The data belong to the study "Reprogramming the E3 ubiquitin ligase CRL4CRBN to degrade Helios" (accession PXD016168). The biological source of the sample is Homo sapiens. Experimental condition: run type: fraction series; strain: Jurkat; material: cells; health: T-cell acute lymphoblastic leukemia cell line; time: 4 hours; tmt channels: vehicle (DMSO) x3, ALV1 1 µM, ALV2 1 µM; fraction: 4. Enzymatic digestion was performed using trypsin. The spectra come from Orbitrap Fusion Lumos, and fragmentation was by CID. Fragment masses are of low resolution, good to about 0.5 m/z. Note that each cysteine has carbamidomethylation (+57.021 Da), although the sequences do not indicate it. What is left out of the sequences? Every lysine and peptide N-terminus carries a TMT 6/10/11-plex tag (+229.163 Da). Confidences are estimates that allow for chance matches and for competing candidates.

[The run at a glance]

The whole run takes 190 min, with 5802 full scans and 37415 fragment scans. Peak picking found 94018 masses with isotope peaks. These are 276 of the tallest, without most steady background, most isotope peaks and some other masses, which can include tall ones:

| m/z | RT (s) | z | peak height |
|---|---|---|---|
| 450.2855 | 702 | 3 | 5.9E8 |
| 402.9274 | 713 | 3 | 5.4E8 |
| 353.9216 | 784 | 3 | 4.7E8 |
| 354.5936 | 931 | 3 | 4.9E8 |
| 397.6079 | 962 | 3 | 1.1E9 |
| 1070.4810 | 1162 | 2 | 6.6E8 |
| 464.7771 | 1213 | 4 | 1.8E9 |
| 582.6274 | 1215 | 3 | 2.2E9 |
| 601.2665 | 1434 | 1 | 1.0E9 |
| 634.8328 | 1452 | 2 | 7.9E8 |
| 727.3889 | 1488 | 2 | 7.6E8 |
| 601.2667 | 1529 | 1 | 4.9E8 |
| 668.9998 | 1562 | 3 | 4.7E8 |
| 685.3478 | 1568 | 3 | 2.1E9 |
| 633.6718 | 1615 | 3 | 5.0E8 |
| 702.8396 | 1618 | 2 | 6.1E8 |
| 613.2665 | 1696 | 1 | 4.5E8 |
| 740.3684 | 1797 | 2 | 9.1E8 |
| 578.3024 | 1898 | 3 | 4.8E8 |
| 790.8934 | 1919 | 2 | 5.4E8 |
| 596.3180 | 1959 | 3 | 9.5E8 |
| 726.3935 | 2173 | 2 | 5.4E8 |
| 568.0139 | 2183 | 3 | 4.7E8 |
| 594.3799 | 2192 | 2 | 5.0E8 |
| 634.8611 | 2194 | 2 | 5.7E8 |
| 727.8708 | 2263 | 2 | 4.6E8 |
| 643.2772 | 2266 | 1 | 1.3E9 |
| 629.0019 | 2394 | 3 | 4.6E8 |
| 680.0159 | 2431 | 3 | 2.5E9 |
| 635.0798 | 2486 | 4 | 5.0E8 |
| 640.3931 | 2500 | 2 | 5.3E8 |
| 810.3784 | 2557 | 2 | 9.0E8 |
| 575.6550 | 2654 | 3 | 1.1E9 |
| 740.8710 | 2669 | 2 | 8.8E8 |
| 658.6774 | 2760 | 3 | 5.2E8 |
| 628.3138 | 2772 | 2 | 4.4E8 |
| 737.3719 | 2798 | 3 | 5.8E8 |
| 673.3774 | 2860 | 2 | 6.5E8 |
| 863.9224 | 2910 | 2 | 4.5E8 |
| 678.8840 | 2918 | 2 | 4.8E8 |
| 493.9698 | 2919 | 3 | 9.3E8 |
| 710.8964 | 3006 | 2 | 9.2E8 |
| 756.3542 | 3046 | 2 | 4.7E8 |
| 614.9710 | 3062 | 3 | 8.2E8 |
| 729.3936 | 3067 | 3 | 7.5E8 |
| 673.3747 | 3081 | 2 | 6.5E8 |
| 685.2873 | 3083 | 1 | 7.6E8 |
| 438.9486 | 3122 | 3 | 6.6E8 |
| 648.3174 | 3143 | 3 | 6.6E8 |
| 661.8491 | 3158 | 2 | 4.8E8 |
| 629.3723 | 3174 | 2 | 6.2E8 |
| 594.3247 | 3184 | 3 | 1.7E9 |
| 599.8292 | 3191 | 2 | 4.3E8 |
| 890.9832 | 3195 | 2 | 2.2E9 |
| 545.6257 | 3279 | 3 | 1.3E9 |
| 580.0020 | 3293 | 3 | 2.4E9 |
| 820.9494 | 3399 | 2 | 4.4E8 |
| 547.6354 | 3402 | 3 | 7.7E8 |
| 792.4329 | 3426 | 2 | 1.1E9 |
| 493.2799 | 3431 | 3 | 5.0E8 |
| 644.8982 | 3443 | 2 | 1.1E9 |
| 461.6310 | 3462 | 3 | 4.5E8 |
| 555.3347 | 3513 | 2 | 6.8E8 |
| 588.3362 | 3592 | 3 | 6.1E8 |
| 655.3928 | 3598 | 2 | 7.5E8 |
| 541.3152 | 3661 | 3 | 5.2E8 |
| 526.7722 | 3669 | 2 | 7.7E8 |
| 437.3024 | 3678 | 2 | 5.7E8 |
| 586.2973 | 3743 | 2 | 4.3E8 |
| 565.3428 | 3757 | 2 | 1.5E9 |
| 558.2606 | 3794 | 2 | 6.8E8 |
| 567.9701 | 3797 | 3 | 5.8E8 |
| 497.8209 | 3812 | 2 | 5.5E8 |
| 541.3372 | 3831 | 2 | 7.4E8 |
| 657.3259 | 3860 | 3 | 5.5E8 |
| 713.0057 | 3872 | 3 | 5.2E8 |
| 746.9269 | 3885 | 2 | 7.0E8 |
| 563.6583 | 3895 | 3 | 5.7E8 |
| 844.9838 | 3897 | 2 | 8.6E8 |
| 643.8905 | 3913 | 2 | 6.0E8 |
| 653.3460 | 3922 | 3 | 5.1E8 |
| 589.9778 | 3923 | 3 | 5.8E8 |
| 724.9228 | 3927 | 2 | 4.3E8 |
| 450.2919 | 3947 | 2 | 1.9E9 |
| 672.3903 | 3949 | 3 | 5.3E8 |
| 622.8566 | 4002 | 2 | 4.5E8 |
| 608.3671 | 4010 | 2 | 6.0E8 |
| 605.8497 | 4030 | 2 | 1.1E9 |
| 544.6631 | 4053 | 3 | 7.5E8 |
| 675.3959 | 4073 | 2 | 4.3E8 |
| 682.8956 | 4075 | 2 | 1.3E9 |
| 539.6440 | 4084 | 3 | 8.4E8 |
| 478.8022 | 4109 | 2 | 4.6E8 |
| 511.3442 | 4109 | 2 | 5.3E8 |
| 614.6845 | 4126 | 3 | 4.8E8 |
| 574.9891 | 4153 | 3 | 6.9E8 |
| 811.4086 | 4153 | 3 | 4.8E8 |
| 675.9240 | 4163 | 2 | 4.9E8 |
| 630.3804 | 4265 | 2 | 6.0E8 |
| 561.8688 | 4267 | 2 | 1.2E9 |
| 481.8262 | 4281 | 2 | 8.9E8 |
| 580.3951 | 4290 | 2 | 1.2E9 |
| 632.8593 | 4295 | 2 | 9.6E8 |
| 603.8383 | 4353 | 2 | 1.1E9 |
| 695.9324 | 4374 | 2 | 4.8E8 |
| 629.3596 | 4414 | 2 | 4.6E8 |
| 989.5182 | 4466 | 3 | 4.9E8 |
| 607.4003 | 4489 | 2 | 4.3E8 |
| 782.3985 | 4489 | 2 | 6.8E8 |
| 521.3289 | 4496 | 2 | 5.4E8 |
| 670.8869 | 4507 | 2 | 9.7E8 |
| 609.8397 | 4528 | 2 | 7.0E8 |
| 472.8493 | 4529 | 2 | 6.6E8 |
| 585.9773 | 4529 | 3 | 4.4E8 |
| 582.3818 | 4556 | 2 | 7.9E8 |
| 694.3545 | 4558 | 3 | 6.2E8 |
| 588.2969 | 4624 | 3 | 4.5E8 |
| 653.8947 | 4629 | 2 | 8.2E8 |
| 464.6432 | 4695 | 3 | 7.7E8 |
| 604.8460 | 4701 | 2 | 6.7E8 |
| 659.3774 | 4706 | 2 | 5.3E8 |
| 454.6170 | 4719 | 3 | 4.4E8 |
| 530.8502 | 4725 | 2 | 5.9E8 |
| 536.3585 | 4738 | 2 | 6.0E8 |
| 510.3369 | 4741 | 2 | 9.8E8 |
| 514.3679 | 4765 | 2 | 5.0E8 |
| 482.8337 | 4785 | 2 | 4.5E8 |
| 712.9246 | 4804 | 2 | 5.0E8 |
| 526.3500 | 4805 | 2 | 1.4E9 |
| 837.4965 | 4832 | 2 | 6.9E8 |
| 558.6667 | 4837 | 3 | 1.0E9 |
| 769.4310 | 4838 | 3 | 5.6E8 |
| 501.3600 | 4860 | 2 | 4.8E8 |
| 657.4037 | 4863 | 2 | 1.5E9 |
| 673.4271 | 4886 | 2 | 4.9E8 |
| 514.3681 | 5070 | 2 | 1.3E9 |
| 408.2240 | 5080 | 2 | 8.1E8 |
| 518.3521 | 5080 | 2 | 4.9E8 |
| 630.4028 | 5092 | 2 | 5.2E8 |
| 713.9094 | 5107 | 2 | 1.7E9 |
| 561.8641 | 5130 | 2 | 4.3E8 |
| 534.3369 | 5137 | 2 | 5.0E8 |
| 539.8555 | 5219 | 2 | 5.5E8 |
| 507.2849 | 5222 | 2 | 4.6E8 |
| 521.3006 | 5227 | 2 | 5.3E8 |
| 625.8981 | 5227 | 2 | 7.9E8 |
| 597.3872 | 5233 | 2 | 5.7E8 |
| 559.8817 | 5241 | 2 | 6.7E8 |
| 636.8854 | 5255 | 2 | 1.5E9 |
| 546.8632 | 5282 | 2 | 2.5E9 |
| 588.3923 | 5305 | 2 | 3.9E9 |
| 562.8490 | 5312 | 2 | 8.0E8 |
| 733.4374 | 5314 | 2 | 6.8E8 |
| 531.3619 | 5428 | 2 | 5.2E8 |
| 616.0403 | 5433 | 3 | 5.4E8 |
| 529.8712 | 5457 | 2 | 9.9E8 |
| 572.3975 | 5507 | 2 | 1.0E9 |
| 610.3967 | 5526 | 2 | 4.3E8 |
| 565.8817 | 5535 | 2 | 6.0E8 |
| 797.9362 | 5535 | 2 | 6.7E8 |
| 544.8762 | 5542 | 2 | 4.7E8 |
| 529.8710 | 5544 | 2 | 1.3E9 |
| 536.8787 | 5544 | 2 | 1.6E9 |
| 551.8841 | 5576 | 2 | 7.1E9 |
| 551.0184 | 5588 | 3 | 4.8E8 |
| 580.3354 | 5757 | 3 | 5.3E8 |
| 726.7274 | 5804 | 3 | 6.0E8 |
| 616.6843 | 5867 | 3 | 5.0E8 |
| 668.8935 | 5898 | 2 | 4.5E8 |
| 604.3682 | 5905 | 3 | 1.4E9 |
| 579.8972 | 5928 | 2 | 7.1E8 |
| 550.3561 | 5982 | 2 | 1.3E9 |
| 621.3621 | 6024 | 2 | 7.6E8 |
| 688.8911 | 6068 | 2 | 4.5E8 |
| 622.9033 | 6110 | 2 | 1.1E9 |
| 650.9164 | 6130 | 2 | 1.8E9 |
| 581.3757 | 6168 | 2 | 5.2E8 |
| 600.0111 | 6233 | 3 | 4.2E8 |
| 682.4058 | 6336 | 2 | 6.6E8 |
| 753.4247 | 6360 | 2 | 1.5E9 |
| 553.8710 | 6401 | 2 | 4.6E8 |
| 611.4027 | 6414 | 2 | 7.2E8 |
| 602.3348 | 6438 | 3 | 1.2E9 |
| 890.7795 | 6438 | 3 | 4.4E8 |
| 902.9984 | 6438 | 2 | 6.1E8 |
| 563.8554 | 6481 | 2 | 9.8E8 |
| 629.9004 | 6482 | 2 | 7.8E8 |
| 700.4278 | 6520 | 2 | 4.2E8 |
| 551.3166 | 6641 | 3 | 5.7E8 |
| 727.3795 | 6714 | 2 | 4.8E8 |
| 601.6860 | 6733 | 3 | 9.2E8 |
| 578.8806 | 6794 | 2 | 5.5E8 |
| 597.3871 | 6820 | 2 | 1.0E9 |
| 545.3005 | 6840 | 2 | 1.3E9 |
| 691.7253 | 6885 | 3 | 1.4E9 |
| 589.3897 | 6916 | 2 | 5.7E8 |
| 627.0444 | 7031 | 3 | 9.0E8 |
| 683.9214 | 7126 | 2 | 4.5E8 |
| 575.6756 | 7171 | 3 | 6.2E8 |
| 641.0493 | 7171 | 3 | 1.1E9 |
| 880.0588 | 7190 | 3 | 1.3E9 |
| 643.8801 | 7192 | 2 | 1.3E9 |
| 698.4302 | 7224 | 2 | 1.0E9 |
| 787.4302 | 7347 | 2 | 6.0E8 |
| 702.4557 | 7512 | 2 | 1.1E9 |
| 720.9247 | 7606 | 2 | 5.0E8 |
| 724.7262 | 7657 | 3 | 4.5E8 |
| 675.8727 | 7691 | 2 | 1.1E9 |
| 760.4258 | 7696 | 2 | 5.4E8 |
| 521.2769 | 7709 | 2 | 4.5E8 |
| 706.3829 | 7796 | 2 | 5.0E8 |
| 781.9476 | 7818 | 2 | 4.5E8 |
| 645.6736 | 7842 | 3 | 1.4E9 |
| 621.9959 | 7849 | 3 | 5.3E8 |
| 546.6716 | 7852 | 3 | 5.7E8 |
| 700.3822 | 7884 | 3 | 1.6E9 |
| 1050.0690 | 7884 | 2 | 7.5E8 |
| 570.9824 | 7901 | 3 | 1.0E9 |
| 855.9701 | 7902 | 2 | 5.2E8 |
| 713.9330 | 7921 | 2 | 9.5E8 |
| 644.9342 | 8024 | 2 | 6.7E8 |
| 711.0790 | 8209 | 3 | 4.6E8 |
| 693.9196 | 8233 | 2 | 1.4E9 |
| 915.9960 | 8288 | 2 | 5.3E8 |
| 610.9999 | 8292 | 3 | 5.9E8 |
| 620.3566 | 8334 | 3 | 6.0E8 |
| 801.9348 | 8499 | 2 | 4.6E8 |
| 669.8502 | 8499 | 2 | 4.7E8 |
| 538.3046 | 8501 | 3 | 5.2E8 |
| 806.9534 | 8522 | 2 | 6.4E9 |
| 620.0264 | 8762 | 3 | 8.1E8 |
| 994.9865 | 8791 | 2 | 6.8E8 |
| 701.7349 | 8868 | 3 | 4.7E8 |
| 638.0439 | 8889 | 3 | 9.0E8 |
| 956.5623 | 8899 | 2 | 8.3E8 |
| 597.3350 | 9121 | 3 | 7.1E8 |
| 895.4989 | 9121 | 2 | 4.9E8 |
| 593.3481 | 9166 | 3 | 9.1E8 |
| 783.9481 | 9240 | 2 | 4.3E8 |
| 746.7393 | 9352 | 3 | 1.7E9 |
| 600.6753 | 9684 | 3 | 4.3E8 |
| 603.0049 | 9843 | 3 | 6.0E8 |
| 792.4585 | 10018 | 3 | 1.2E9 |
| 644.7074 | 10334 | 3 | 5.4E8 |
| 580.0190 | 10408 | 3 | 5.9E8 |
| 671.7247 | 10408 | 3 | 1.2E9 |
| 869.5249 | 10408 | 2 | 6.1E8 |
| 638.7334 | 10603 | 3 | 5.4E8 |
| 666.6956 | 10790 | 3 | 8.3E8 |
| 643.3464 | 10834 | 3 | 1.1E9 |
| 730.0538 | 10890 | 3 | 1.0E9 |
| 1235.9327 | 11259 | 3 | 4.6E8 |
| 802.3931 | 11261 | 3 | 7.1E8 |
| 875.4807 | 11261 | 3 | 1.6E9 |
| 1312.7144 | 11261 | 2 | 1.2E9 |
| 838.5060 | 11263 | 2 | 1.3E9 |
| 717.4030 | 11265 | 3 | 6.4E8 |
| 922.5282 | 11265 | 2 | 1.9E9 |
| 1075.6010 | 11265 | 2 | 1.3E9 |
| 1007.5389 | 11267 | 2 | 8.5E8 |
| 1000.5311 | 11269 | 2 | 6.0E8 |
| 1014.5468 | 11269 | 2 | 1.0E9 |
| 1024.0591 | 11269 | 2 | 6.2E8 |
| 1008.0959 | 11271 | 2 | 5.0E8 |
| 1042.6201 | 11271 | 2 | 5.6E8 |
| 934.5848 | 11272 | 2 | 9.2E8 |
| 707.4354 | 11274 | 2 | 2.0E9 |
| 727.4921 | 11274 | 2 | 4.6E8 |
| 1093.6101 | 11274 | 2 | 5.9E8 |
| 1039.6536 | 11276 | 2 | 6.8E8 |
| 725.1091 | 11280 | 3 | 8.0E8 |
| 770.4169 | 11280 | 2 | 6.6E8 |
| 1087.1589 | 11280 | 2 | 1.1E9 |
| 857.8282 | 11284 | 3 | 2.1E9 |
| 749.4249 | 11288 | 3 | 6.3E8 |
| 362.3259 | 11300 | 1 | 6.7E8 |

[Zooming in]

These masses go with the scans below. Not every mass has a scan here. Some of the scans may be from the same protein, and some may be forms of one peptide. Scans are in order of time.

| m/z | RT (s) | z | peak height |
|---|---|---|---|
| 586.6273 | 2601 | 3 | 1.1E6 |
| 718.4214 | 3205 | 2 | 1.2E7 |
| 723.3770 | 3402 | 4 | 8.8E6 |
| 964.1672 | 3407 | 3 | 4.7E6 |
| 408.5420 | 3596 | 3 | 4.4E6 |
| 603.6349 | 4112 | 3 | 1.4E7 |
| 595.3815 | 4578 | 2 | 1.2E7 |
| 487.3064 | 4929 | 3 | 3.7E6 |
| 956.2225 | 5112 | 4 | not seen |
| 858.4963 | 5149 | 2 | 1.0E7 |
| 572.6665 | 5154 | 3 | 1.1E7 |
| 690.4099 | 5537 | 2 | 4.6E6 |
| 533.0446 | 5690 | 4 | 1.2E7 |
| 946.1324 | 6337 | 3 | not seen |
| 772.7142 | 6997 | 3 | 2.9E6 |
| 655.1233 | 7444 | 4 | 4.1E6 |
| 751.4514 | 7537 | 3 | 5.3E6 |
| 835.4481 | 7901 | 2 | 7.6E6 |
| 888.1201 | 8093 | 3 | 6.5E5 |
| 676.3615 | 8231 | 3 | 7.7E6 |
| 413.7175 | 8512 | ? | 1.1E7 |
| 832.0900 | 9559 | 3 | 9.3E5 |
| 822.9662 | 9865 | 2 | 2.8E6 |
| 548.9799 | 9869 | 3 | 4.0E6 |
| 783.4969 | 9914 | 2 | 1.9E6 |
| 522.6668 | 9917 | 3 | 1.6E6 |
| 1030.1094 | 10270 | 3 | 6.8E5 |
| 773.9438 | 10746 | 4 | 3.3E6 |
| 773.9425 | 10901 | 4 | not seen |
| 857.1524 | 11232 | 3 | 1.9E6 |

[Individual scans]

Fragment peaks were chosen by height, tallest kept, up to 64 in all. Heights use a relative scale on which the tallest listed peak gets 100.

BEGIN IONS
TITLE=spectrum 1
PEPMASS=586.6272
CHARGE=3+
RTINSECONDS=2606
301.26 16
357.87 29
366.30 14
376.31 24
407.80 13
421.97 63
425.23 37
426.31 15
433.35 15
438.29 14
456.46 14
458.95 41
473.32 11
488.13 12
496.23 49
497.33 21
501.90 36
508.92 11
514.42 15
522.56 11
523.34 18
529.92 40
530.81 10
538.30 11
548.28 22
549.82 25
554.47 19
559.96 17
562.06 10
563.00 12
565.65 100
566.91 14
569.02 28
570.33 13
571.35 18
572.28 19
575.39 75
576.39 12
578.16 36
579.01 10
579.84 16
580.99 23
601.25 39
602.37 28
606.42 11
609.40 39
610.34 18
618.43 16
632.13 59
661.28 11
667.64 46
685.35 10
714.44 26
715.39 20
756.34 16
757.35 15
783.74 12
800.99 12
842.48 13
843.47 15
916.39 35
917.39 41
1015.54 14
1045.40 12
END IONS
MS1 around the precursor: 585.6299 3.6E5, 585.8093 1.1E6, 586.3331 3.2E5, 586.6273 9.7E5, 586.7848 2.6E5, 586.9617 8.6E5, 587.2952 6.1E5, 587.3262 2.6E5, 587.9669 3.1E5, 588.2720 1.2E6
Annotation: 425.23: y_3, 496.23: y_4, 609.40: y_5, 756.34: y_6, 916.39: y_7, 458.95: y_7++, 661.28: y_10++, 438.29: b_2, 601.25: b_3, 301.26: b_3++, 714.44: b_4, 357.87: b_4++, 842.48: b_5, 421.97: b_5++, 501.90: b_6++, 575.39: b_7++, 632.13: b_8++, 667.64: b_9++, 497.33: y_4 13C, 610.34: y_5 13C
Peptide call: HAYLQCM[Oxidation]LASYR
Probability correct: 0.99
Source protein: Stalled ribosome sensor GCN1 (GCN1, Q92616)

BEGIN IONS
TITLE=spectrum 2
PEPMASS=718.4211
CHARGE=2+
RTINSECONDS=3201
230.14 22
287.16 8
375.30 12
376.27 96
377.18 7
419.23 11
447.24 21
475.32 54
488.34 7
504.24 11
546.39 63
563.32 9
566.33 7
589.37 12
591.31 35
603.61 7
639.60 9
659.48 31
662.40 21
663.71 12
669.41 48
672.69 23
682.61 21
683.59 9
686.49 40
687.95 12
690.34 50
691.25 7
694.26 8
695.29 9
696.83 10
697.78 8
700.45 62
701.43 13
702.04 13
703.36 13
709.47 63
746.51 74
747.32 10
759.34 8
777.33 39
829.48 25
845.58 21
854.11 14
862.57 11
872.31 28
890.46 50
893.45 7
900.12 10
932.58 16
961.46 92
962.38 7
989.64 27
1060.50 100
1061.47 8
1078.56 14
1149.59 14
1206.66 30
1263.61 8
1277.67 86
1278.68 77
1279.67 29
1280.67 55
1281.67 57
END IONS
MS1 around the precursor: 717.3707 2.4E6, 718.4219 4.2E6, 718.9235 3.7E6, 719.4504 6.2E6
Annotation: 376.27: y_1, 475.32: y_2, 546.39: y_3, 659.48: y_4, 746.51: y_5, 845.58: y_6, 932.58: y_7, 989.64: y_8, 1149.59: y_9, 287.16: b_1, 447.24: b_2, 504.24: b_3, 591.31: b_4, 690.34: b_5, 777.33: b_6, 890.46: b_7, 961.46: b_8, 1060.50: b_9, 566.33: y_9-H2O++, 759.34: b_6-H2O, 419.23: a_2, 563.32: a_4, 709.47: precursor-H2O++, 377.18: y_1 13C, 691.25: b_5 13C, 747.32: y_5 13C, 962.38: b_8 13C, 1061.47: b_9 13C
Peptide call: GCGSVSLAVK
Probability correct: 0.99
Source protein: Sacsin (SACS, Q9NZJ4)

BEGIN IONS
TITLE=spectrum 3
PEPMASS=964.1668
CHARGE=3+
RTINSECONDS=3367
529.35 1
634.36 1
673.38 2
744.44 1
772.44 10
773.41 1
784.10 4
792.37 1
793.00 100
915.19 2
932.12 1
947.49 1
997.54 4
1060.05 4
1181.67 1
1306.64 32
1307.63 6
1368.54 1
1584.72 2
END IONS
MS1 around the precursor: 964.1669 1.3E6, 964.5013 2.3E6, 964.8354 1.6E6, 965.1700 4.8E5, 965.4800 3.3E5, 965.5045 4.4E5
Annotation: 634.36: y_3, 1584.72: y_11, 793.00: y_11++, 1060.05: y_16++, 529.35: b_3, 673.38: b_5, 772.44: b_6, 997.54: b_8, 1306.64: b_11, 784.10: y_11-H2O++, 773.41: b_6 13C, 1307.63: b_11 13C
Peptide call: AVESGVPQPPDPPVQRDEEEEK
Probability correct: 0.90
Source protein: BRCA2 and CDKN1A-interacting protein (BCCIP, Q9P287)

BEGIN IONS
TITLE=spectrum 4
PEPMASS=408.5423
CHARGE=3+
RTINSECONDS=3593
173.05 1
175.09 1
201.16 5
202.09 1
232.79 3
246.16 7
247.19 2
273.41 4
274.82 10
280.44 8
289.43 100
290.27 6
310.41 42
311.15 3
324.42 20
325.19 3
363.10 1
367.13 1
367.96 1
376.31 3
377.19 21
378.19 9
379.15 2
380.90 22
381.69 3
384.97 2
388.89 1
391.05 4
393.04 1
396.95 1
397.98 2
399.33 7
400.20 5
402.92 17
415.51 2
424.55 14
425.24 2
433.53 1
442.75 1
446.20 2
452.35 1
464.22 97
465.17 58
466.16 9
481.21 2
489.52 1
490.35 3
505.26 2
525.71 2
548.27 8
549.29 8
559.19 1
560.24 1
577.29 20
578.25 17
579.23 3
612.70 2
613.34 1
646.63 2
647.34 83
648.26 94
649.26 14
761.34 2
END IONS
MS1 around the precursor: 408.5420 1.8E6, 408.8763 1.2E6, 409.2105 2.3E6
Annotation: 280.44: y_4++, 380.90: y_6++, 424.55: y_7++, 377.19: b_1, 464.22: b_2
Peptide call: M[Oxidation]SNSRNNR
Probability correct: 0.99
Source protein: E3 ubiquitin-protein ligase MIB1 (MIB1, Q86YT6)

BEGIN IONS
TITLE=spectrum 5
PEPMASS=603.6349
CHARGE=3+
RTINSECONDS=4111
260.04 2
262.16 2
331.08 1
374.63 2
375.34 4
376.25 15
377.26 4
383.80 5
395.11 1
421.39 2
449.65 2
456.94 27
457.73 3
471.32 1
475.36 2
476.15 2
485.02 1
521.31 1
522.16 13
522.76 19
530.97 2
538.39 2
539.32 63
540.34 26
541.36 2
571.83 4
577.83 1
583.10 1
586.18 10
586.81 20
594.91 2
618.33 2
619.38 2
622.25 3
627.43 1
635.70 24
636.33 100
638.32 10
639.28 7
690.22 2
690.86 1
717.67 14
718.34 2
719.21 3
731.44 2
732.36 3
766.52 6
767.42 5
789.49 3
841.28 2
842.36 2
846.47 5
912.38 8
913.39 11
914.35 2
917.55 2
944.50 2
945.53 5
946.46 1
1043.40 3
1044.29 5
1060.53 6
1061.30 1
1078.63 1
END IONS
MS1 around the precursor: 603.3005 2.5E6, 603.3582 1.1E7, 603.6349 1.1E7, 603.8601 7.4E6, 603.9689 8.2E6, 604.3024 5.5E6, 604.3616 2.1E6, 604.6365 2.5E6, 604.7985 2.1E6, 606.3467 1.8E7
Annotation: 376.25: y_1, 539.32: y_2, 638.32: y_3, 766.52: y_4, 383.80: y_4++, 841.28: b_4, 912.38: b_5, 456.94: b_5++, 1043.40: b_6, 522.16: b_6++, 586.18: b_7++, 635.70: b_8++, 717.67: b_9++, 377.26: y_1 13C, 540.34: y_2 13C
Peptide call: CYCQAMQVYK
Probability correct: 0.99
Source protein: Trafficking protein particle complex subunit 8 (TRAPPC8, Q9Y2L5)

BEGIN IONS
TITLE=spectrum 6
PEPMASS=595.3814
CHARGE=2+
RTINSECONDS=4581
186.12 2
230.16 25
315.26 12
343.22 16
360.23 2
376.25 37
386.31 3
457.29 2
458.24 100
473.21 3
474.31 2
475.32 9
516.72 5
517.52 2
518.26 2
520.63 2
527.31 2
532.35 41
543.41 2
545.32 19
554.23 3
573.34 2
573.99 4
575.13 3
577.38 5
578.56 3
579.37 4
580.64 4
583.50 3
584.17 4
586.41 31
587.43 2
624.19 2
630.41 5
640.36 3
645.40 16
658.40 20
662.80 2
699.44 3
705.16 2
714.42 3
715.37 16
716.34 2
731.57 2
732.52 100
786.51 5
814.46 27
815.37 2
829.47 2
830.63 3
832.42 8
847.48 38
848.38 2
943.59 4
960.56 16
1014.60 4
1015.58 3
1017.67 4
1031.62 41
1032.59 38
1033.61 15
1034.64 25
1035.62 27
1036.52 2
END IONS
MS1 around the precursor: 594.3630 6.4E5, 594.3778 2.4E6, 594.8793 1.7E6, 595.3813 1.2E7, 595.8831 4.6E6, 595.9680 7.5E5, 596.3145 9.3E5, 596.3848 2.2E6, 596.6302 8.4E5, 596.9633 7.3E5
Annotation: 376.25: y_1, 475.32: y_2, 532.35: y_3, 645.40: y_4, 732.52: y_5, 847.48: y_6, 343.22: b_1, 458.24: b_2, 545.32: b_3, 658.40: b_4, 715.37: b_5, 814.46: b_6, 457.29: y_2-H2O, 714.42: y_5-H2O, 829.47: y_6-H2O, 527.31: b_3-H2O, 640.36: b_4-H2O, 315.26: a_1, 630.41: a_4, 786.51: a_6, 586.41: precursor-H2O++, 716.34: b_5 13C, 815.37: b_6 13C, 848.38: y_6 13C
Peptide call: LDSLGVK
Probability correct: 0.99
Source protein: Sacsin (SACS, Q9NZJ4)

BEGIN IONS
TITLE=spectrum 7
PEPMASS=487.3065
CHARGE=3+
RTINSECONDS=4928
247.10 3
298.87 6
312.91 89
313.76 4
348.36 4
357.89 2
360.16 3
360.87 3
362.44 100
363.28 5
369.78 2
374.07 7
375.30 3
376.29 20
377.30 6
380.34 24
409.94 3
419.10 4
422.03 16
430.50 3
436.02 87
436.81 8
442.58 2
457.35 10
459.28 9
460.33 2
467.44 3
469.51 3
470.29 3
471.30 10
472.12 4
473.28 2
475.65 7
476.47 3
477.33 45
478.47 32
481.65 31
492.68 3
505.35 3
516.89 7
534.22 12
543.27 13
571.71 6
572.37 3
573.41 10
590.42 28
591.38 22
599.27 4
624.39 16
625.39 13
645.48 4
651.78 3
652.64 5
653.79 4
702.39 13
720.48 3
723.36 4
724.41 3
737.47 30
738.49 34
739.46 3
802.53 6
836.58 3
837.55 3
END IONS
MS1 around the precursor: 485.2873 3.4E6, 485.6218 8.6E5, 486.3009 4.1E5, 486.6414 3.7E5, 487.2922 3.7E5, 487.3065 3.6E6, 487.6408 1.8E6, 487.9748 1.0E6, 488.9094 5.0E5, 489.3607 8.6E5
Annotation: 376.29: y_1, 477.33: y_2, 590.42: y_3, 737.47: y_4, 836.58: y_5, 624.39: b_4, 312.91: b_4++, 723.36: b_5, 362.44: b_5++, 436.02: b_6++, 572.37: y_3-H2O, 573.41: y_3-NH3, 459.28: a_3 or y_2-H2O, 481.65: precursor-H2O+++, 377.30: y_1 13C
Peptide call: GSLHVFLTK
Probability correct: 0.99
Source protein: WD repeat-containing protein 19 (WDR19, Q8NEZ3)

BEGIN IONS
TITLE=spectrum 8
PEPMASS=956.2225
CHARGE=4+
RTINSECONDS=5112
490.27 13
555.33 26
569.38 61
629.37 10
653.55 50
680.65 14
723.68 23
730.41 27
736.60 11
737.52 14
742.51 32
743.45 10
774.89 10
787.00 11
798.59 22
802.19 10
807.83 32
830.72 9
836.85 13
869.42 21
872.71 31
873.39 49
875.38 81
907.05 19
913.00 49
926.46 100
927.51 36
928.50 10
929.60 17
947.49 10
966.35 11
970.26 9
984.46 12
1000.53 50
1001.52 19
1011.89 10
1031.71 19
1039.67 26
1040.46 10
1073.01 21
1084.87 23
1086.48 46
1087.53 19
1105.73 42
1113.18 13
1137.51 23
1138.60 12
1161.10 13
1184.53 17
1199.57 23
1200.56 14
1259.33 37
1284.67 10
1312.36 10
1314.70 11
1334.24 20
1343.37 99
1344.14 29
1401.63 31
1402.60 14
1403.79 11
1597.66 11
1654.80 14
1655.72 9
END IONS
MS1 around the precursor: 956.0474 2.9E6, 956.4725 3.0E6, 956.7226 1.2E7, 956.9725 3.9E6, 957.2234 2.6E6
Annotation: 629.37: y_6, 926.46: y_9, 1086.48: y_10, 1199.57: y_11, 1314.70: y_12, 1401.63: y_13, 1654.80: y_16, 1039.67: y_20++, 1259.33: y_25++, 1343.37: y_27++, 1000.53: b_8, 1137.51: b_9, 569.38: b_9++, 653.55: b_11++, 787.00: b_14++, 873.39: b_16++, 970.26: b_18++, 1084.87: b_20++, 1113.18: b_21++, 742.51: b_21+++, 774.89: b_22+++, 1312.36: b_25++, 875.38: b_25+++, 913.00: b_26+++, 966.35: b_27+++, 1184.53: b_34+++, 1334.24: y_27-H2O++, 730.41: y_7 or b_13++, 807.83: b_23+++ or y_24+++, 1597.66: y_15 or b_30++, 927.51: y_9 13C, 1001.52: b_8 13C, 1087.53: y_10 13C, 1138.60: b_9 13C, 1200.56: y_11 13C, 1655.72: y_16 13C
Peptide call: AAWGQEGAHPAPGLGDGHTQGPVSDLCPVTSAQAPR
Probability correct: 0.99
Source protein: Cell division cycle-associated protein 4 (CDCA4, Q9BXL8)

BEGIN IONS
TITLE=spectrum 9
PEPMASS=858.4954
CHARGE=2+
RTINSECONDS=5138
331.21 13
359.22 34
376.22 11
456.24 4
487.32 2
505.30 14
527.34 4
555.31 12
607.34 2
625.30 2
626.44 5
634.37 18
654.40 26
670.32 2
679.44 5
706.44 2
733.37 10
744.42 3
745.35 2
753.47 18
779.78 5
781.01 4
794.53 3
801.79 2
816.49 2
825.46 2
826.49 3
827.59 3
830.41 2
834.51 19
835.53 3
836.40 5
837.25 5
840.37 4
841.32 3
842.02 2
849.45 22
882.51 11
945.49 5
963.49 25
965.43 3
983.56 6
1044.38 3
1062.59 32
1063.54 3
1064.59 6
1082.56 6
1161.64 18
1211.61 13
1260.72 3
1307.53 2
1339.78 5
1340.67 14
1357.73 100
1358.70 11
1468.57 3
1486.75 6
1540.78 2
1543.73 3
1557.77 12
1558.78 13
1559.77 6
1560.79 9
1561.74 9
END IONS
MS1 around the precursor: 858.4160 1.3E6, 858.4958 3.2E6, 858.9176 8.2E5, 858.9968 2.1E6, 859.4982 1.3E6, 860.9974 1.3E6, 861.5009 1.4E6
Annotation: 376.22: y_1, 505.30: y_2, 634.37: y_3, 733.37: y_4, 834.51: y_5, 963.49: y_6, 1062.59: y_7, 1161.64: y_8, 1260.72: y_9, 1357.73: y_10, 679.44: y_10++, 359.22: b_1, 456.24: b_2, 555.31: b_3, 654.40: b_4, 753.47: b_5, 882.51: b_6, 983.56: b_7, 1082.56: b_8, 1211.61: b_9, 1340.67: b_10, 487.32: y_2-H2O, 816.49: y_5-H2O, 945.49: y_6-H2O, 1339.78: y_10-H2O, 965.43: b_7-H2O, 1064.59: b_8-H2O, 331.21: a_1, 527.34: a_3, 626.44: a_4, 849.45: precursor-H2O++, 835.53: y_5 13C, 1063.54: y_7 13C, 1358.70: y_10 13C
Peptide call: EPVVVETVEEK
Probability correct: 0.99
Source protein: Large ribosomal subunit protein mL50 (MRPL50, Q8N5N7)

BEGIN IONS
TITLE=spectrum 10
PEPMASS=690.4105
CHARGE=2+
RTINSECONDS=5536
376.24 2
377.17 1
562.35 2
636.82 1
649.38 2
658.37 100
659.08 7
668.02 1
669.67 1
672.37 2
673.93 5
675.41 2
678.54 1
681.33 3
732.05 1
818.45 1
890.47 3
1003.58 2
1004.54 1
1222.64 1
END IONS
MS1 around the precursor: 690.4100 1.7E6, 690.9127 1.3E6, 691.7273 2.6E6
Annotation: 376.24: y_1, 562.35: y_2, 675.41: y_3, 890.47: y_6, 818.45: b_6, 658.37: y_3-NH3, 681.33: precursor-H2O++
Peptide call: M[Oxidation]IGGTIWK
Probability correct: 0.99
Source protein: Cleavage and polyadenylation specificity factor subunit 2 (CPSF2, Q9P2I0)

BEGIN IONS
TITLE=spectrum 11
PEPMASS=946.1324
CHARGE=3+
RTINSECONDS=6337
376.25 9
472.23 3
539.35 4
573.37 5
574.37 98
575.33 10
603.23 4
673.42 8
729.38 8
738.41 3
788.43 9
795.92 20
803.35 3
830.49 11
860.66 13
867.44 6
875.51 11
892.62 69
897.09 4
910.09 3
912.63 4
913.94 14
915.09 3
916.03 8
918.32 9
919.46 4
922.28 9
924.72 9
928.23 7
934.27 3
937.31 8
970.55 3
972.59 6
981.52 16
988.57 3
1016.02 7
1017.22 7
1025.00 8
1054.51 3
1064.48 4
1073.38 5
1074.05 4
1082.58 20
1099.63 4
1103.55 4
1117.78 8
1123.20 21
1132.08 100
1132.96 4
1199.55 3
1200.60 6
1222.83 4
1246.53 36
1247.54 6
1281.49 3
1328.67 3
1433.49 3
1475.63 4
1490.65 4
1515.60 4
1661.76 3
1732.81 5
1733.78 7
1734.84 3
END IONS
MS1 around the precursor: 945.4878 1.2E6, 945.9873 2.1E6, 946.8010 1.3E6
Annotation: 376.25: y_1, 574.37: y_3, 673.42: y_4, 788.43: y_5, 875.51: y_6, 988.57: y_7, 1103.55: y_8, 795.92: y_12++, 860.66: y_13++, 918.32: y_14++, 1054.51: y_17++, 472.23: b_2, 729.38: b_5, 830.49: b_6, 1246.53: b_10, 1490.65: b_12, 803.35: b_13++, 1733.78: b_14, 867.44: b_14++, 924.72: b_15++, 981.52: b_16++, 1025.00: b_17++, 1082.58: b_18++, 1132.08: b_19++, 970.55: y_7-H2O, 1328.67: y_10-H2O, 738.41: y_11-H2O++, 1099.63: b_9-H2O, 916.03: b_15-H2O++, 972.59: b_16-H2O++, 1016.02: b_17-H2O++, 1123.20: b_19-H2O++, 575.33: y_3 13C, 1734.84: b_14 13C
Peptide call: LESGLTN[Deamidated]GDEPM[Oxidation]DQDLSDVPTK
Probability correct: 0.95
Source protein: Cleavage and polyadenylation specificity factor subunit 2 (CPSF2, Q9P2I0)

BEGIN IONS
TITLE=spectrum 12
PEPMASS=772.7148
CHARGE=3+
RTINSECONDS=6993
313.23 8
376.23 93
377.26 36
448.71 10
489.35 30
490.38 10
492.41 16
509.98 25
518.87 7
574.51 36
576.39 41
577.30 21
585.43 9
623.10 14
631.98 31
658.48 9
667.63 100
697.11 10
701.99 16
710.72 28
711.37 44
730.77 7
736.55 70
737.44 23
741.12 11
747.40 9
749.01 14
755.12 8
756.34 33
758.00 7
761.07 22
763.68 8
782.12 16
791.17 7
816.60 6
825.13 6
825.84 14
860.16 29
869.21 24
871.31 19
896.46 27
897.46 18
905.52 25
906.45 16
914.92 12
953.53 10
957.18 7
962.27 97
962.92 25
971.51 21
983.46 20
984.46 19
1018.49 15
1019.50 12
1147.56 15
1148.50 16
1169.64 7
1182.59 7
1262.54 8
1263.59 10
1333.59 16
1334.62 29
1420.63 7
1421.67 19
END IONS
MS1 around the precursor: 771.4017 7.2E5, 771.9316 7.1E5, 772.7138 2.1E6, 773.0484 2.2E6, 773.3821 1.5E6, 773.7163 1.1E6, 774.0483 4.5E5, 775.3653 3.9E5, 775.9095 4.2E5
Annotation: 376.23: y_1, 489.35: y_2, 576.39: y_3, 736.55: y_4, 896.46: y_5, 448.71: y_5++, 983.46: y_6, 492.41: y_6++, 1169.64: y_8, 585.43: y_8++, 1018.49: b_7, 1147.56: b_8, 574.51: b_8++, 1262.54: b_9, 631.98: b_9++, 1333.59: b_10, 667.63: b_10++, 1420.63: b_11, 710.72: b_11++, 791.17: b_12++, 825.84: y_12-H2O++, 658.48: b_10-H2O++, 701.99: b_11-H2O++, 905.52: b_6 or b_14-H2O++, 490.38: y_2 13C, 577.30: y_3 13C, 737.44: y_4 13C, 897.46: y_5 13C, 1019.50: b_7 13C
Peptide call: FPSSQELEDASCCSLK
Probability correct: 0.99
Source protein: Tesmin (TESMIN, Q9Y4I5)

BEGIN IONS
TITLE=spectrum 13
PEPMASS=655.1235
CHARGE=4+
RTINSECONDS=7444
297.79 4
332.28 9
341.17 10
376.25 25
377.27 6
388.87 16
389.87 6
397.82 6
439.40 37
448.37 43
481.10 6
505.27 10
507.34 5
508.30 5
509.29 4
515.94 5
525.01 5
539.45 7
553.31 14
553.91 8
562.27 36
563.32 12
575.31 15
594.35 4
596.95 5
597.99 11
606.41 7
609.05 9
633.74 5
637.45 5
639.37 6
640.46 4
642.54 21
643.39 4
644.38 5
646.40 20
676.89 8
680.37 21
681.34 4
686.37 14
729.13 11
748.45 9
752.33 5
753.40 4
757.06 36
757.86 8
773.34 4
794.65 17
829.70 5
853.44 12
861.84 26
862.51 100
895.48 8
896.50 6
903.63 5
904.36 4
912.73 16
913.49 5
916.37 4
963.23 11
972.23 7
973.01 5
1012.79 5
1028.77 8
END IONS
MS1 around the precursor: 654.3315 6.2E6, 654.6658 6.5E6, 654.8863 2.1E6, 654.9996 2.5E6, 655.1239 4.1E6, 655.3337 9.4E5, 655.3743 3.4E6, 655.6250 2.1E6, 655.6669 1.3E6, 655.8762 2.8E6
Annotation: 376.25: y_1, 562.27: y_2, 757.06: y_12++, 505.27: y_12+++, 861.84: y_14++, 575.31: y_14+++, 646.40: y_16+++, 1012.79: y_17++, 594.35: b_4, 341.17: b_5++, 895.48: b_7, 448.37: b_7++, 553.31: b_9++, 637.45: b_11++, 972.23: b_18++, 1028.77: b_19++, 686.37: b_19+++, 963.23: b_18-H2O++, 388.87: y_4++ or b_6-H2O++, 912.73: y_15++ or b_17-H2O++, 377.27: y_1 13C, 563.32: y_2 13C, 896.50: b_7 13C
Peptide call: GHGLSITPLPAGHM[Oxidation]IGGTIWK
Probability correct: 0.99
Source protein: Cleavage and polyadenylation specificity factor subunit 2 (CPSF2, Q9P2I0)

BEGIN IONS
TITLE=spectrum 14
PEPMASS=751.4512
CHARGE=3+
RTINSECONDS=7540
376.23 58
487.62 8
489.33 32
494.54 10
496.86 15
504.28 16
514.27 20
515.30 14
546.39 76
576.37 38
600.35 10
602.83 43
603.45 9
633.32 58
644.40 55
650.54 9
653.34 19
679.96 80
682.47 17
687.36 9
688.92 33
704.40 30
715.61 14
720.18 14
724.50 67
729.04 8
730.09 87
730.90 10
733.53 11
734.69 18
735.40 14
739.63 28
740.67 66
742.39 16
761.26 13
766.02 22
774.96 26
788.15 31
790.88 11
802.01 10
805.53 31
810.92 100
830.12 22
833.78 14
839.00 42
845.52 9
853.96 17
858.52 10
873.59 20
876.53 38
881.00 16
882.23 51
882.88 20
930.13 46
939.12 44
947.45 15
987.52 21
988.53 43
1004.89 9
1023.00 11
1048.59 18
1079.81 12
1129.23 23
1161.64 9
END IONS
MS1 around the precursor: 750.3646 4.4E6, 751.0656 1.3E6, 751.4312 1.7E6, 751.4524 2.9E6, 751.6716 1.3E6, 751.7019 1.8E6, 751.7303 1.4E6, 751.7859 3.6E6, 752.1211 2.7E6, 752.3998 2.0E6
Annotation: 376.23: y_1, 489.33: y_2, 576.37: y_3, 704.40: y_4, 805.53: y_5, 876.53: y_6, 947.45: y_7, 1048.59: y_8, 1161.64: y_9, 496.86: b_7++, 546.39: b_8++, 602.83: b_9++, 653.34: b_10++, 688.92: b_11++, 724.50: b_12++, 774.96: b_13++, 839.00: b_14++, 939.12: b_16++, 687.36: y_4-NH3, 858.52: y_6-H2O, 487.62: b_7-H2O++, 644.40: b_10-H2O++, 715.61: b_12-H2O++, 766.02: b_13-H2O++, 830.12: b_14-H2O++, 873.59: b_15-H2O++, 930.13: b_16-H2O++
Peptide call: LLSPHSQVLTAATQSLK
Probability correct: 0.99
Source protein: RRP12-like protein (RRP12, Q5JTH9)

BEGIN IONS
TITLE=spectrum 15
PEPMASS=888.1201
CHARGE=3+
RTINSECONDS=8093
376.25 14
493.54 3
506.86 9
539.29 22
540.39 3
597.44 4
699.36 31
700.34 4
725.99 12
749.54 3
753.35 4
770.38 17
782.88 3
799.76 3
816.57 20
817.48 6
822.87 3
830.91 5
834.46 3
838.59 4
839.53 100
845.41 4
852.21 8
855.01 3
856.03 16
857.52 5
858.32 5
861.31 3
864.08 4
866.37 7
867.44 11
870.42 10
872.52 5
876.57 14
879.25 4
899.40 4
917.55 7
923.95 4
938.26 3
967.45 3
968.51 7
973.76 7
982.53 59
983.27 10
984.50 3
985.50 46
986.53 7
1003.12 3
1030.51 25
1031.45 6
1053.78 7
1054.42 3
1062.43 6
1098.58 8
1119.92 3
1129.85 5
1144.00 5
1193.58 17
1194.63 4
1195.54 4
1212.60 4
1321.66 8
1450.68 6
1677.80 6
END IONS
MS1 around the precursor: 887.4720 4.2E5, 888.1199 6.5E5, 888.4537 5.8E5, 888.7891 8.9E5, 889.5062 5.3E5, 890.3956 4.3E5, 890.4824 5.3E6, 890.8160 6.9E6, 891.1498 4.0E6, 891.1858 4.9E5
Annotation: 376.25: y_1, 539.29: y_2, 699.36: y_3, 770.38: y_4, 985.50: y_6, 1098.58: y_7, 1212.60: y_8, 923.95: y_13++, 917.55: b_7, 1030.51: b_8, 1193.58: b_9, 597.44: b_9++, 1321.66: b_10, 1450.68: b_11, 725.99: b_11++, 782.88: b_12++, 1677.80: b_13, 839.53: b_13++, 982.53: b_16++, 1062.43: b_17++, 1144.00: b_18++, 753.35: y_4-NH3, 866.37: y_5-H2O, 867.44: y_5-NH3, 967.45: y_6-H2O, 968.51: y_6-NH3, 1195.54: y_8-NH3, 899.40: b_7-H2O, 816.57: b_6 or y_11++, 540.39: y_2 13C, 700.34: y_3 13C, 986.53: y_6 13C, 1031.45: b_8 13C
Peptide call: SVDDGITLYQENITNACYK
Probability correct: 0.99
Source protein: Sacsin (SACS, Q9NZJ4)

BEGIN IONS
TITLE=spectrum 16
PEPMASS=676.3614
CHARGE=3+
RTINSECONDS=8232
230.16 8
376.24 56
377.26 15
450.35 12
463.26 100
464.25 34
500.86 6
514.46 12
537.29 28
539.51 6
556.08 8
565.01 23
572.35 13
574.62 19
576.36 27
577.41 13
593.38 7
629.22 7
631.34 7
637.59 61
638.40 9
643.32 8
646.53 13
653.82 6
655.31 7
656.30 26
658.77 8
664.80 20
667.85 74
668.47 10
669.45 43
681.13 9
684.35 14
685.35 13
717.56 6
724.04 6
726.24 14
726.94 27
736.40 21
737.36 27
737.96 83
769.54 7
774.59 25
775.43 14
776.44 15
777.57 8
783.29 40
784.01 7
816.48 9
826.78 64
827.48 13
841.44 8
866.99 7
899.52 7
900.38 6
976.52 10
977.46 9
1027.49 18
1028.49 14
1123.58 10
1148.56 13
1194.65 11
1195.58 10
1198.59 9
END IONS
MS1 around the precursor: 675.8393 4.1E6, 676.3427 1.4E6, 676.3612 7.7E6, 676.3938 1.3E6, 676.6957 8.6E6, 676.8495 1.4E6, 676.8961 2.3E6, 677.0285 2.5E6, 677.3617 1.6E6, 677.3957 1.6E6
Annotation: 376.24: y_1, 463.26: y_2, 576.36: y_3, 736.40: y_4, 899.52: y_5, 450.35: y_5++, 500.86: y_6++, 629.22: y_8++, 655.31: b_4, 841.44: b_6, 1027.49: b_7, 514.46: b_7++, 565.01: b_8++, 646.53: b_9++, 726.24: b_10++, 783.29: b_11++, 826.78: b_12++, 637.59: b_9-H2O++, 717.56: b_10-H2O++, 377.26: y_1 13C, 464.25: y_2 13C, 577.41: y_3 13C, 1028.49: b_7 13C
Peptide call: QPLSDAWTYCISK
Probability correct: 0.99
Source protein: Kelch domain-containing protein 2 (KLHDC2, Q9Y2U9)

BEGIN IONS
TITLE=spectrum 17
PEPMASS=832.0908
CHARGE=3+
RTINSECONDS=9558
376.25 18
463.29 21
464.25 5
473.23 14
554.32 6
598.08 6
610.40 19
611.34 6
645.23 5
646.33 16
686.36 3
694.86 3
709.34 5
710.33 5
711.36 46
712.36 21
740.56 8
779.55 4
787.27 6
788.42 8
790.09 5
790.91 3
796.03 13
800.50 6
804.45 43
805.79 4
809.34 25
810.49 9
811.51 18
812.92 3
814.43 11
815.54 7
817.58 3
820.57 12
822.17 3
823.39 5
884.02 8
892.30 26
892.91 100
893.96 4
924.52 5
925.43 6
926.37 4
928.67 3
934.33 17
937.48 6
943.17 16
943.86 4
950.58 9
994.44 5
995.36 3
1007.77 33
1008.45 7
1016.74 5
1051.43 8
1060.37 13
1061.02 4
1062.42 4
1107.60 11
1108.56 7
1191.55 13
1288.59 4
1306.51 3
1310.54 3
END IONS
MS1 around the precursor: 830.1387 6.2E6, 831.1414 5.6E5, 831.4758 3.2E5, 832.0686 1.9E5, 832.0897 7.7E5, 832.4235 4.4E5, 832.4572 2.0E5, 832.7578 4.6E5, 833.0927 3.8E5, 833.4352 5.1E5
Annotation: 376.25: y_1, 463.29: y_2, 610.40: y_3, 711.36: y_4, 810.49: y_5, 924.52: y_6, 779.55: y_12++, 709.34: b_5, 937.48: b_7, 994.44: b_8, 1107.60: b_9, 554.32: b_9++, 892.91: b_15++, 943.17: b_16++, 1060.37: b_18++, 804.45: b_6-H2O, 646.33: b_11-H2O++, 1007.77: b_17-H2O++, 464.25: y_2 13C, 611.34: y_3 13C, 712.36: y_4 13C, 995.36: b_8 13C, 1108.56: b_9 13C
Peptide call: SSGTFLS[Formyl]GLSDCTNVTFSK
Probability correct: 0.75
Alternative assignments: S[Formyl]SGTFLSGLSDCTNVTFSK (0.05); SS[Formyl]GTFLSGLSDCTNVTFSK (0.05)
Source protein: RRP12-like protein (RRP12, Q5JTH9)

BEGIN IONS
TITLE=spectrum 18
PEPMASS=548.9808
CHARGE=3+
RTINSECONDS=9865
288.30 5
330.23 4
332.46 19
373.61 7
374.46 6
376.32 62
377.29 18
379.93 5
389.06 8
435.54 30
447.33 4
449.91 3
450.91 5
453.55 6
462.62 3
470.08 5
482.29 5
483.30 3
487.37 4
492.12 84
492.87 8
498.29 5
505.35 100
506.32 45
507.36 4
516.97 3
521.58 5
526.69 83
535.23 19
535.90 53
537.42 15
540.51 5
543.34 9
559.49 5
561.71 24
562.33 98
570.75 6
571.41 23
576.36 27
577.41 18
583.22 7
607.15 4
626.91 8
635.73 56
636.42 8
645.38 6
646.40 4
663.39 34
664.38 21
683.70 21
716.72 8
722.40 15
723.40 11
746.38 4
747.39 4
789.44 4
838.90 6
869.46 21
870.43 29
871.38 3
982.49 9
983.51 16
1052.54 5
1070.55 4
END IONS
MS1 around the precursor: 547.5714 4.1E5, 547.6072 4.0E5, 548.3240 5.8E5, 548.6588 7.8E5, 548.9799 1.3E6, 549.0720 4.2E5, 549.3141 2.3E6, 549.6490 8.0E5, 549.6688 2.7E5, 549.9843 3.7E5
Annotation: 376.32: y_1, 505.35: y_2, 576.36: y_3, 663.39: y_4, 332.46: y_4++, 389.06: y_5++, 1052.54: y_7, 526.69: y_7++, 722.40: b_4, 869.46: b_5, 435.54: b_5++, 982.49: b_6, 492.12: b_6++, 535.23: b_7++, 635.73: b_9++, 487.37: y_2-H2O, 645.38: y_4-H2O, 561.71: b_8-H2O++, 543.34: precursor-H2O+++, 377.29: y_1 13C, 506.32: y_2 13C
Peptide call: SIYEFLSAEK
Probability correct: 0.99
Source protein: Sacsin (SACS, Q9NZJ4)

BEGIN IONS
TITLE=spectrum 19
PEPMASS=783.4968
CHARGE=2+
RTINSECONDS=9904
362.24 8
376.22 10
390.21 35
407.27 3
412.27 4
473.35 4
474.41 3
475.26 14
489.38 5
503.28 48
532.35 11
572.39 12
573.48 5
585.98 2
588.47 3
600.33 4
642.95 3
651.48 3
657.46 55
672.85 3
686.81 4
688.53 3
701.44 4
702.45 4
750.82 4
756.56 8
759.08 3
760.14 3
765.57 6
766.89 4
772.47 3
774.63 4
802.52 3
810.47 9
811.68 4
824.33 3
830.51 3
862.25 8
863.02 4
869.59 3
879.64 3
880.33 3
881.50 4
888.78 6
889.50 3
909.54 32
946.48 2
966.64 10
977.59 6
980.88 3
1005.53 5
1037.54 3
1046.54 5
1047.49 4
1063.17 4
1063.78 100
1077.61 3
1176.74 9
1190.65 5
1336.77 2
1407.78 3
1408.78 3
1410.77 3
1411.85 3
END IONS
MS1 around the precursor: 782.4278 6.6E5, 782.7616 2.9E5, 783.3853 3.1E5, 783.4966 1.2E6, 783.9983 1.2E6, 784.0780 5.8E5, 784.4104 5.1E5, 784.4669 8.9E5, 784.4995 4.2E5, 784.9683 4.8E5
Annotation: 376.22: y_1, 489.38: y_2, 657.46: y_4, 756.56: y_5, 869.59: y_6, 966.64: y_7, 1063.78: y_8, 532.35: y_8++, 1176.74: y_9, 390.21: b_1, 503.28: b_2, 600.33: b_3, 810.47: b_5, 909.54: b_6, 1077.61: b_8, 1190.65: b_9, 362.24: a_1, 475.26: a_2, 572.39: a_3, 774.63: precursor-H2O++
Peptide call: CLPPLVPAIK
Probability correct: 0.99
Source protein: Stalled ribosome sensor GCN1 (GCN1, Q92616)

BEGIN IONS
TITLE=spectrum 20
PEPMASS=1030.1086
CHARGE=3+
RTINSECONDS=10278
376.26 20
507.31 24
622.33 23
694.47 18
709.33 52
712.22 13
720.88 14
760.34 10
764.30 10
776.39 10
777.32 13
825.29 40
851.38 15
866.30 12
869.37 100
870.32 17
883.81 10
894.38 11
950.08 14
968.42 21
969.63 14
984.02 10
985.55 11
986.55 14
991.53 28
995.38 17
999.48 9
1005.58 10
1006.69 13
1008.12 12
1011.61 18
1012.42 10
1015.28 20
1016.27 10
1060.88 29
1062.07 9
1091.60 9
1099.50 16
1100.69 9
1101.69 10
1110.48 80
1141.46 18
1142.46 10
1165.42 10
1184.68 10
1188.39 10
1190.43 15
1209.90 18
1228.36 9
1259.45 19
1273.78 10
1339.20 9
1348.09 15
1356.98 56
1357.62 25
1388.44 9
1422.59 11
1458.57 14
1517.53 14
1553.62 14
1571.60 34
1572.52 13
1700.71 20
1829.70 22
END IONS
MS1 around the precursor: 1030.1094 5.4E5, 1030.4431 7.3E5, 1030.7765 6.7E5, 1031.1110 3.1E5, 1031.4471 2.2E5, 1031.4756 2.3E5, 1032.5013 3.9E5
Annotation: 376.26: y_1, 507.31: y_2, 622.33: y_3, 709.33: y_4, 869.37: y_5, 968.42: y_6, 1099.50: y_7, 1259.45: y_8, 1388.44: y_9, 1517.53: y_10, 712.22: b_4, 825.29: b_5, 1141.46: b_8, 1228.36: b_9, 1357.62: b_10, 1458.57: b_11, 1571.60: b_12, 1700.71: b_13, 1829.70: b_14, 995.38: b_15++, 1060.88: b_16++, 1110.48: b_17++, 1190.43: b_18++, 1356.98: b_21++, 894.38: b_6-H2O, 720.88: b_11-H2O++, 1553.62: b_12-H2O, 777.32: b_12-H2O++, 986.55: b_15-H2O++, 1348.09: b_21-H2O++, 866.30: y_12++ or b_14-H3PO4++, 870.32: y_5 13C, 1100.69: y_7 13C, 1142.46: b_8 13C, 1572.52: b_12 13C
Peptide call: S[Phospho]PSMISNDSETLEECMVCSDMK
Probability correct: 0.45
Alternative assignments: SPS[Phospho]MISNDSETLEECMVCSDMK (0.45)
Source protein: E3 ubiquitin-protein ligase MIB1 (MIB1, Q86YT6)

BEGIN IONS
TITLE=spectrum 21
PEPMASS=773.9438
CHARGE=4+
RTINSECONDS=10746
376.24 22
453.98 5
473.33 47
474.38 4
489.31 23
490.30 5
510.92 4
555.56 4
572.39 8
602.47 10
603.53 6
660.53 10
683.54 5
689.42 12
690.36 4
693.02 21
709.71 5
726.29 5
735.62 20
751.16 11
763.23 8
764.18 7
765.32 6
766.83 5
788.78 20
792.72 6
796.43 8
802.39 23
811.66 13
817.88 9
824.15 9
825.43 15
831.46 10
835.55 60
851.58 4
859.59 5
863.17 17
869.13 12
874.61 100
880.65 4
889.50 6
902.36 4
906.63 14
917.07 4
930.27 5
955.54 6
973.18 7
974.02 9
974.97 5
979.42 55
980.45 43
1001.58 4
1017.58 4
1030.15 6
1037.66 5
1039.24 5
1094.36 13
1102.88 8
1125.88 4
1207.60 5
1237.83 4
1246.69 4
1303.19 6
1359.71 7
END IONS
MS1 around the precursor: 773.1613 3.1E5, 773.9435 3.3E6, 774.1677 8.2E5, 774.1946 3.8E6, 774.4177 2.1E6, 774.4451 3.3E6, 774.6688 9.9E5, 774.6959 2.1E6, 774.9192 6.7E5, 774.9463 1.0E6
Annotation: 376.24: y_1, 489.31: y_2, 602.47: y_3, 689.42: y_4, 1017.58: y_7, 880.65: y_14++, 1094.36: y_18++, 510.92: b_6++, 974.02: b_15++, 693.02: b_16+++, 1102.88: b_17++, 735.62: b_17+++, 802.39: b_19+++, 831.46: b_20+++, 869.13: b_21+++, 490.30: y_2 13C, 690.36: y_4 13C
Peptide call: FFRPENITVSSRPSVEQLSSLIK
Probability correct: 0.99
Source protein: Trafficking protein particle complex subunit 8 (TRAPPC8, Q9Y2L5)

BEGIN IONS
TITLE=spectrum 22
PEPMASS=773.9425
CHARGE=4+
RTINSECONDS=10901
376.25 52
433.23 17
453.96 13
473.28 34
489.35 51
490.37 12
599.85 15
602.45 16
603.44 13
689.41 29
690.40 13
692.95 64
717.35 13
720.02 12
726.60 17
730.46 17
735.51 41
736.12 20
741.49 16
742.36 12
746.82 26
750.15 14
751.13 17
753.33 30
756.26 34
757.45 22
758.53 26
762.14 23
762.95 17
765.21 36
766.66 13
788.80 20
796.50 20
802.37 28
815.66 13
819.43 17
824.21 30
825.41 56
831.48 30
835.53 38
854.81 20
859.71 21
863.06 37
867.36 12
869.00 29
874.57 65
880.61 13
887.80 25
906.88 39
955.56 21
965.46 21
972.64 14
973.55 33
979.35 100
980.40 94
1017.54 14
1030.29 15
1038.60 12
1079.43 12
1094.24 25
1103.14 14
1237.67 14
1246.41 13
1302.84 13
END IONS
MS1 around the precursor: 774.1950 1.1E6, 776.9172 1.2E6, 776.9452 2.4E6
The same precursor as scan 21, but 3 min later. Shared peaks include that scan's b_19+++, b_21+++, y_1, y_2, y_3, y_4, y_7 and y_14++.
Annotation: 376.25: y_1, 489.35: y_2, 602.45: y_3, 689.41: y_4, 1017.54: y_7, 880.61: y_14++, 453.96: b_5++, 1038.60: b_16++, 692.95: b_16+++, 735.51: b_17+++, 802.37: b_19+++, 1246.41: b_20++, 1302.84: b_21++, 869.00: b_21+++, 758.53: y_5-H2O, 490.37: y_2 13C, 690.40: y_4 13C
Peptide call: FFRPENITVSSRPSVEQLSSLIK
Probability correct: 0.90
Source protein: Trafficking protein particle complex subunit 8 (TRAPPC8, Q9Y2L5)

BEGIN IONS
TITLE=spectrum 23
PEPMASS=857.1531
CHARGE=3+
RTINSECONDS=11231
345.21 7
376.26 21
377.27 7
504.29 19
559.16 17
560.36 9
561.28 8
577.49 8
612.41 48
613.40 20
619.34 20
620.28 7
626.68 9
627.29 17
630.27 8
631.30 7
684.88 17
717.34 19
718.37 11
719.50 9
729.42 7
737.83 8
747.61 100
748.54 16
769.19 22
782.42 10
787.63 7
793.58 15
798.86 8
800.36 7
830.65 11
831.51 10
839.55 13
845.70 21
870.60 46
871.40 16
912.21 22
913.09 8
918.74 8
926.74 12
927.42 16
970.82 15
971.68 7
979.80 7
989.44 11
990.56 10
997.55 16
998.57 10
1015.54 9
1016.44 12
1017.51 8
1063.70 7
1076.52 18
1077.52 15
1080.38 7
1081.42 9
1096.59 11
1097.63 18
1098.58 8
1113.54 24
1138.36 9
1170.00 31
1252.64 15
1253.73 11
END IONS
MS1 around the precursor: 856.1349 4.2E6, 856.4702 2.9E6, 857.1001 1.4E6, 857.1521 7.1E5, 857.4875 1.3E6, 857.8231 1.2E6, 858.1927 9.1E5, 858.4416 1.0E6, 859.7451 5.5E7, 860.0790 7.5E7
Annotation: 376.26: y_1, 504.29: y_2, 619.34: y_3, 989.44: y_6, 1076.52: y_7, 979.80: y_16++, 612.41: b_4, 997.55: b_8, 1096.59: b_9, 577.49: b_10++, 1252.64: b_11, 747.61: b_13++, 912.21: b_16++, 1097.63: b_19++, 729.42: y_4-H2O, 377.27: y_1 13C, 613.40: b_4 13C, 620.28: y_3 13C, 998.57: b_8 13C, 1077.52: y_7 13C, 1253.73: b_11 13C
Peptide call: LGLVPCGAVGVQLSEIQDQK
Probability correct: 0.99
Source protein: Sacsin (SACS, Q9NZJ4)

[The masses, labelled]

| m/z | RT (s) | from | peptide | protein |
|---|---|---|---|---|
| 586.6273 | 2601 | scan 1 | HAYLQCM[Oxidation]LASYR | GCN1 |
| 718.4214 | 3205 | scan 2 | GCGSVSLAVK | SACS |
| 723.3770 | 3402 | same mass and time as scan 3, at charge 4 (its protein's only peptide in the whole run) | AVESGVPQPPDPPVQRDEEEEK | BCCIP (rests on one peptide) |
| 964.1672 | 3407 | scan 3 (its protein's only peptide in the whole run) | AVESGVPQPPDPPVQRDEEEEK | BCCIP (rests on one peptide) |
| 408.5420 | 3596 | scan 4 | M[Oxidation]SNSRNNR | MIB1 |
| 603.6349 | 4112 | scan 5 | CYCQAMQVYK | TRAPPC8 |
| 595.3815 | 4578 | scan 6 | LDSLGVK | SACS |
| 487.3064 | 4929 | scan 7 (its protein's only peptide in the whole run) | GSLHVFLTK | WDR19 (rests on one peptide) |
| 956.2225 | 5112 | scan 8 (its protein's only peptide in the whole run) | AAWGQEGAHPAPGLGDGHTQGPVSDLCPVTSAQAPR | CDCA4 (rests on one peptide) |
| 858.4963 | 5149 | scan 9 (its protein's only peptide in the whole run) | EPVVVETVEEK | MRPL50 (rests on one peptide) |
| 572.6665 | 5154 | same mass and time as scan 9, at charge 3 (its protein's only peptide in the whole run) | EPVVVETVEEK | MRPL50 (rests on one peptide) |
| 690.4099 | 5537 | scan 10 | M[Oxidation]IGGTIWK | CPSF2 |
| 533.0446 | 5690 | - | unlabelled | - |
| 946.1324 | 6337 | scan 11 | LESGLTN[Deamidated]GDEPM[Oxidation]DQDLSDVPTK | CPSF2 |
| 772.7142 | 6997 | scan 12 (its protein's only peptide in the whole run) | FPSSQELEDASCCSLK | TESMIN (rests on one peptide) |
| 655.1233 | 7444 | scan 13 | GHGLSITPLPAGHM[Oxidation]IGGTIWK | CPSF2 |
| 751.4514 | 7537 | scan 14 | LLSPHSQVLTAATQSLK | RRP12 |
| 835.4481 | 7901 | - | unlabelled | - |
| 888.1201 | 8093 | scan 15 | SVDDGITLYQENITNACYK | SACS |
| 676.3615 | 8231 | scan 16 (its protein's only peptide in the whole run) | QPLSDAWTYCISK | KLHDC2 (rests on one peptide) |
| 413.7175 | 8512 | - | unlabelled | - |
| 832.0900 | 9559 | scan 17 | SSGTFLS[Formyl]GLSDCTNVTFSK (site uncertain) | RRP12 |
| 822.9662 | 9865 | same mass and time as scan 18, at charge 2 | SIYEFLSAEK | SACS |
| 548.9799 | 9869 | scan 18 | SIYEFLSAEK | SACS |
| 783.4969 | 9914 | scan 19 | CLPPLVPAIK | GCN1 |
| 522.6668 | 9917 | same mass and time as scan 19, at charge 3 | CLPPLVPAIK | GCN1 |
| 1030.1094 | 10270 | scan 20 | S[Phospho]PSMISNDSETLEECMVCSDMK (site uncertain) | MIB1 |
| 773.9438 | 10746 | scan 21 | FFRPENITVSSRPSVEQLSSLIK | TRAPPC8 |
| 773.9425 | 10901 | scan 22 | FFRPENITVSSRPSVEQLSSLIK | TRAPPC8 |
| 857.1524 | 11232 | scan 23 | LGLVPCGAVGVQLSEIQDQK | SACS |

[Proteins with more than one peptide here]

- Scans 1 and 19: 2 peptides of Stalled ribosome sensor GCN1 (GCN1, Q92616). These scans cover residues 444-455 and 1362-1371 of its 2671 residues.
- Scans 2, 6, 15, 18 and 23: 5 peptides of Sacsin (SACS, Q9NZJ4). These scans cover residues 1841-1860, 2270-2279, 2303-2321, 3775-3784 and 4136-4142 of its 4579 residues.
- Scans 4 and 20: 2 peptides of E3 ubiquitin-protein ligase MIB1 (MIB1, Q86YT6). These scans cover residues 1-8 and 805-826 of its 1006 residues.
- Scans 5, 21 and 22: 2 peptides of Trafficking protein particle complex subunit 8 (TRAPPC8, Q9Y2L5). These scans cover residues 583-592 and 1289-1311 of its 1435 residues.
- Scans 10, 11 and 13: 3 peptides of Cleavage and polyadenylation specificity factor subunit 2 (CPSF2, Q9P2I0). These scans cover residues 141-161 and 500-521 of its 782 residues.
- Scans 14 and 17: 2 peptides of RRP12-like protein (RRP12, Q5JTH9). These scans cover residues 91-109 and 424-440 of its 1297 residues.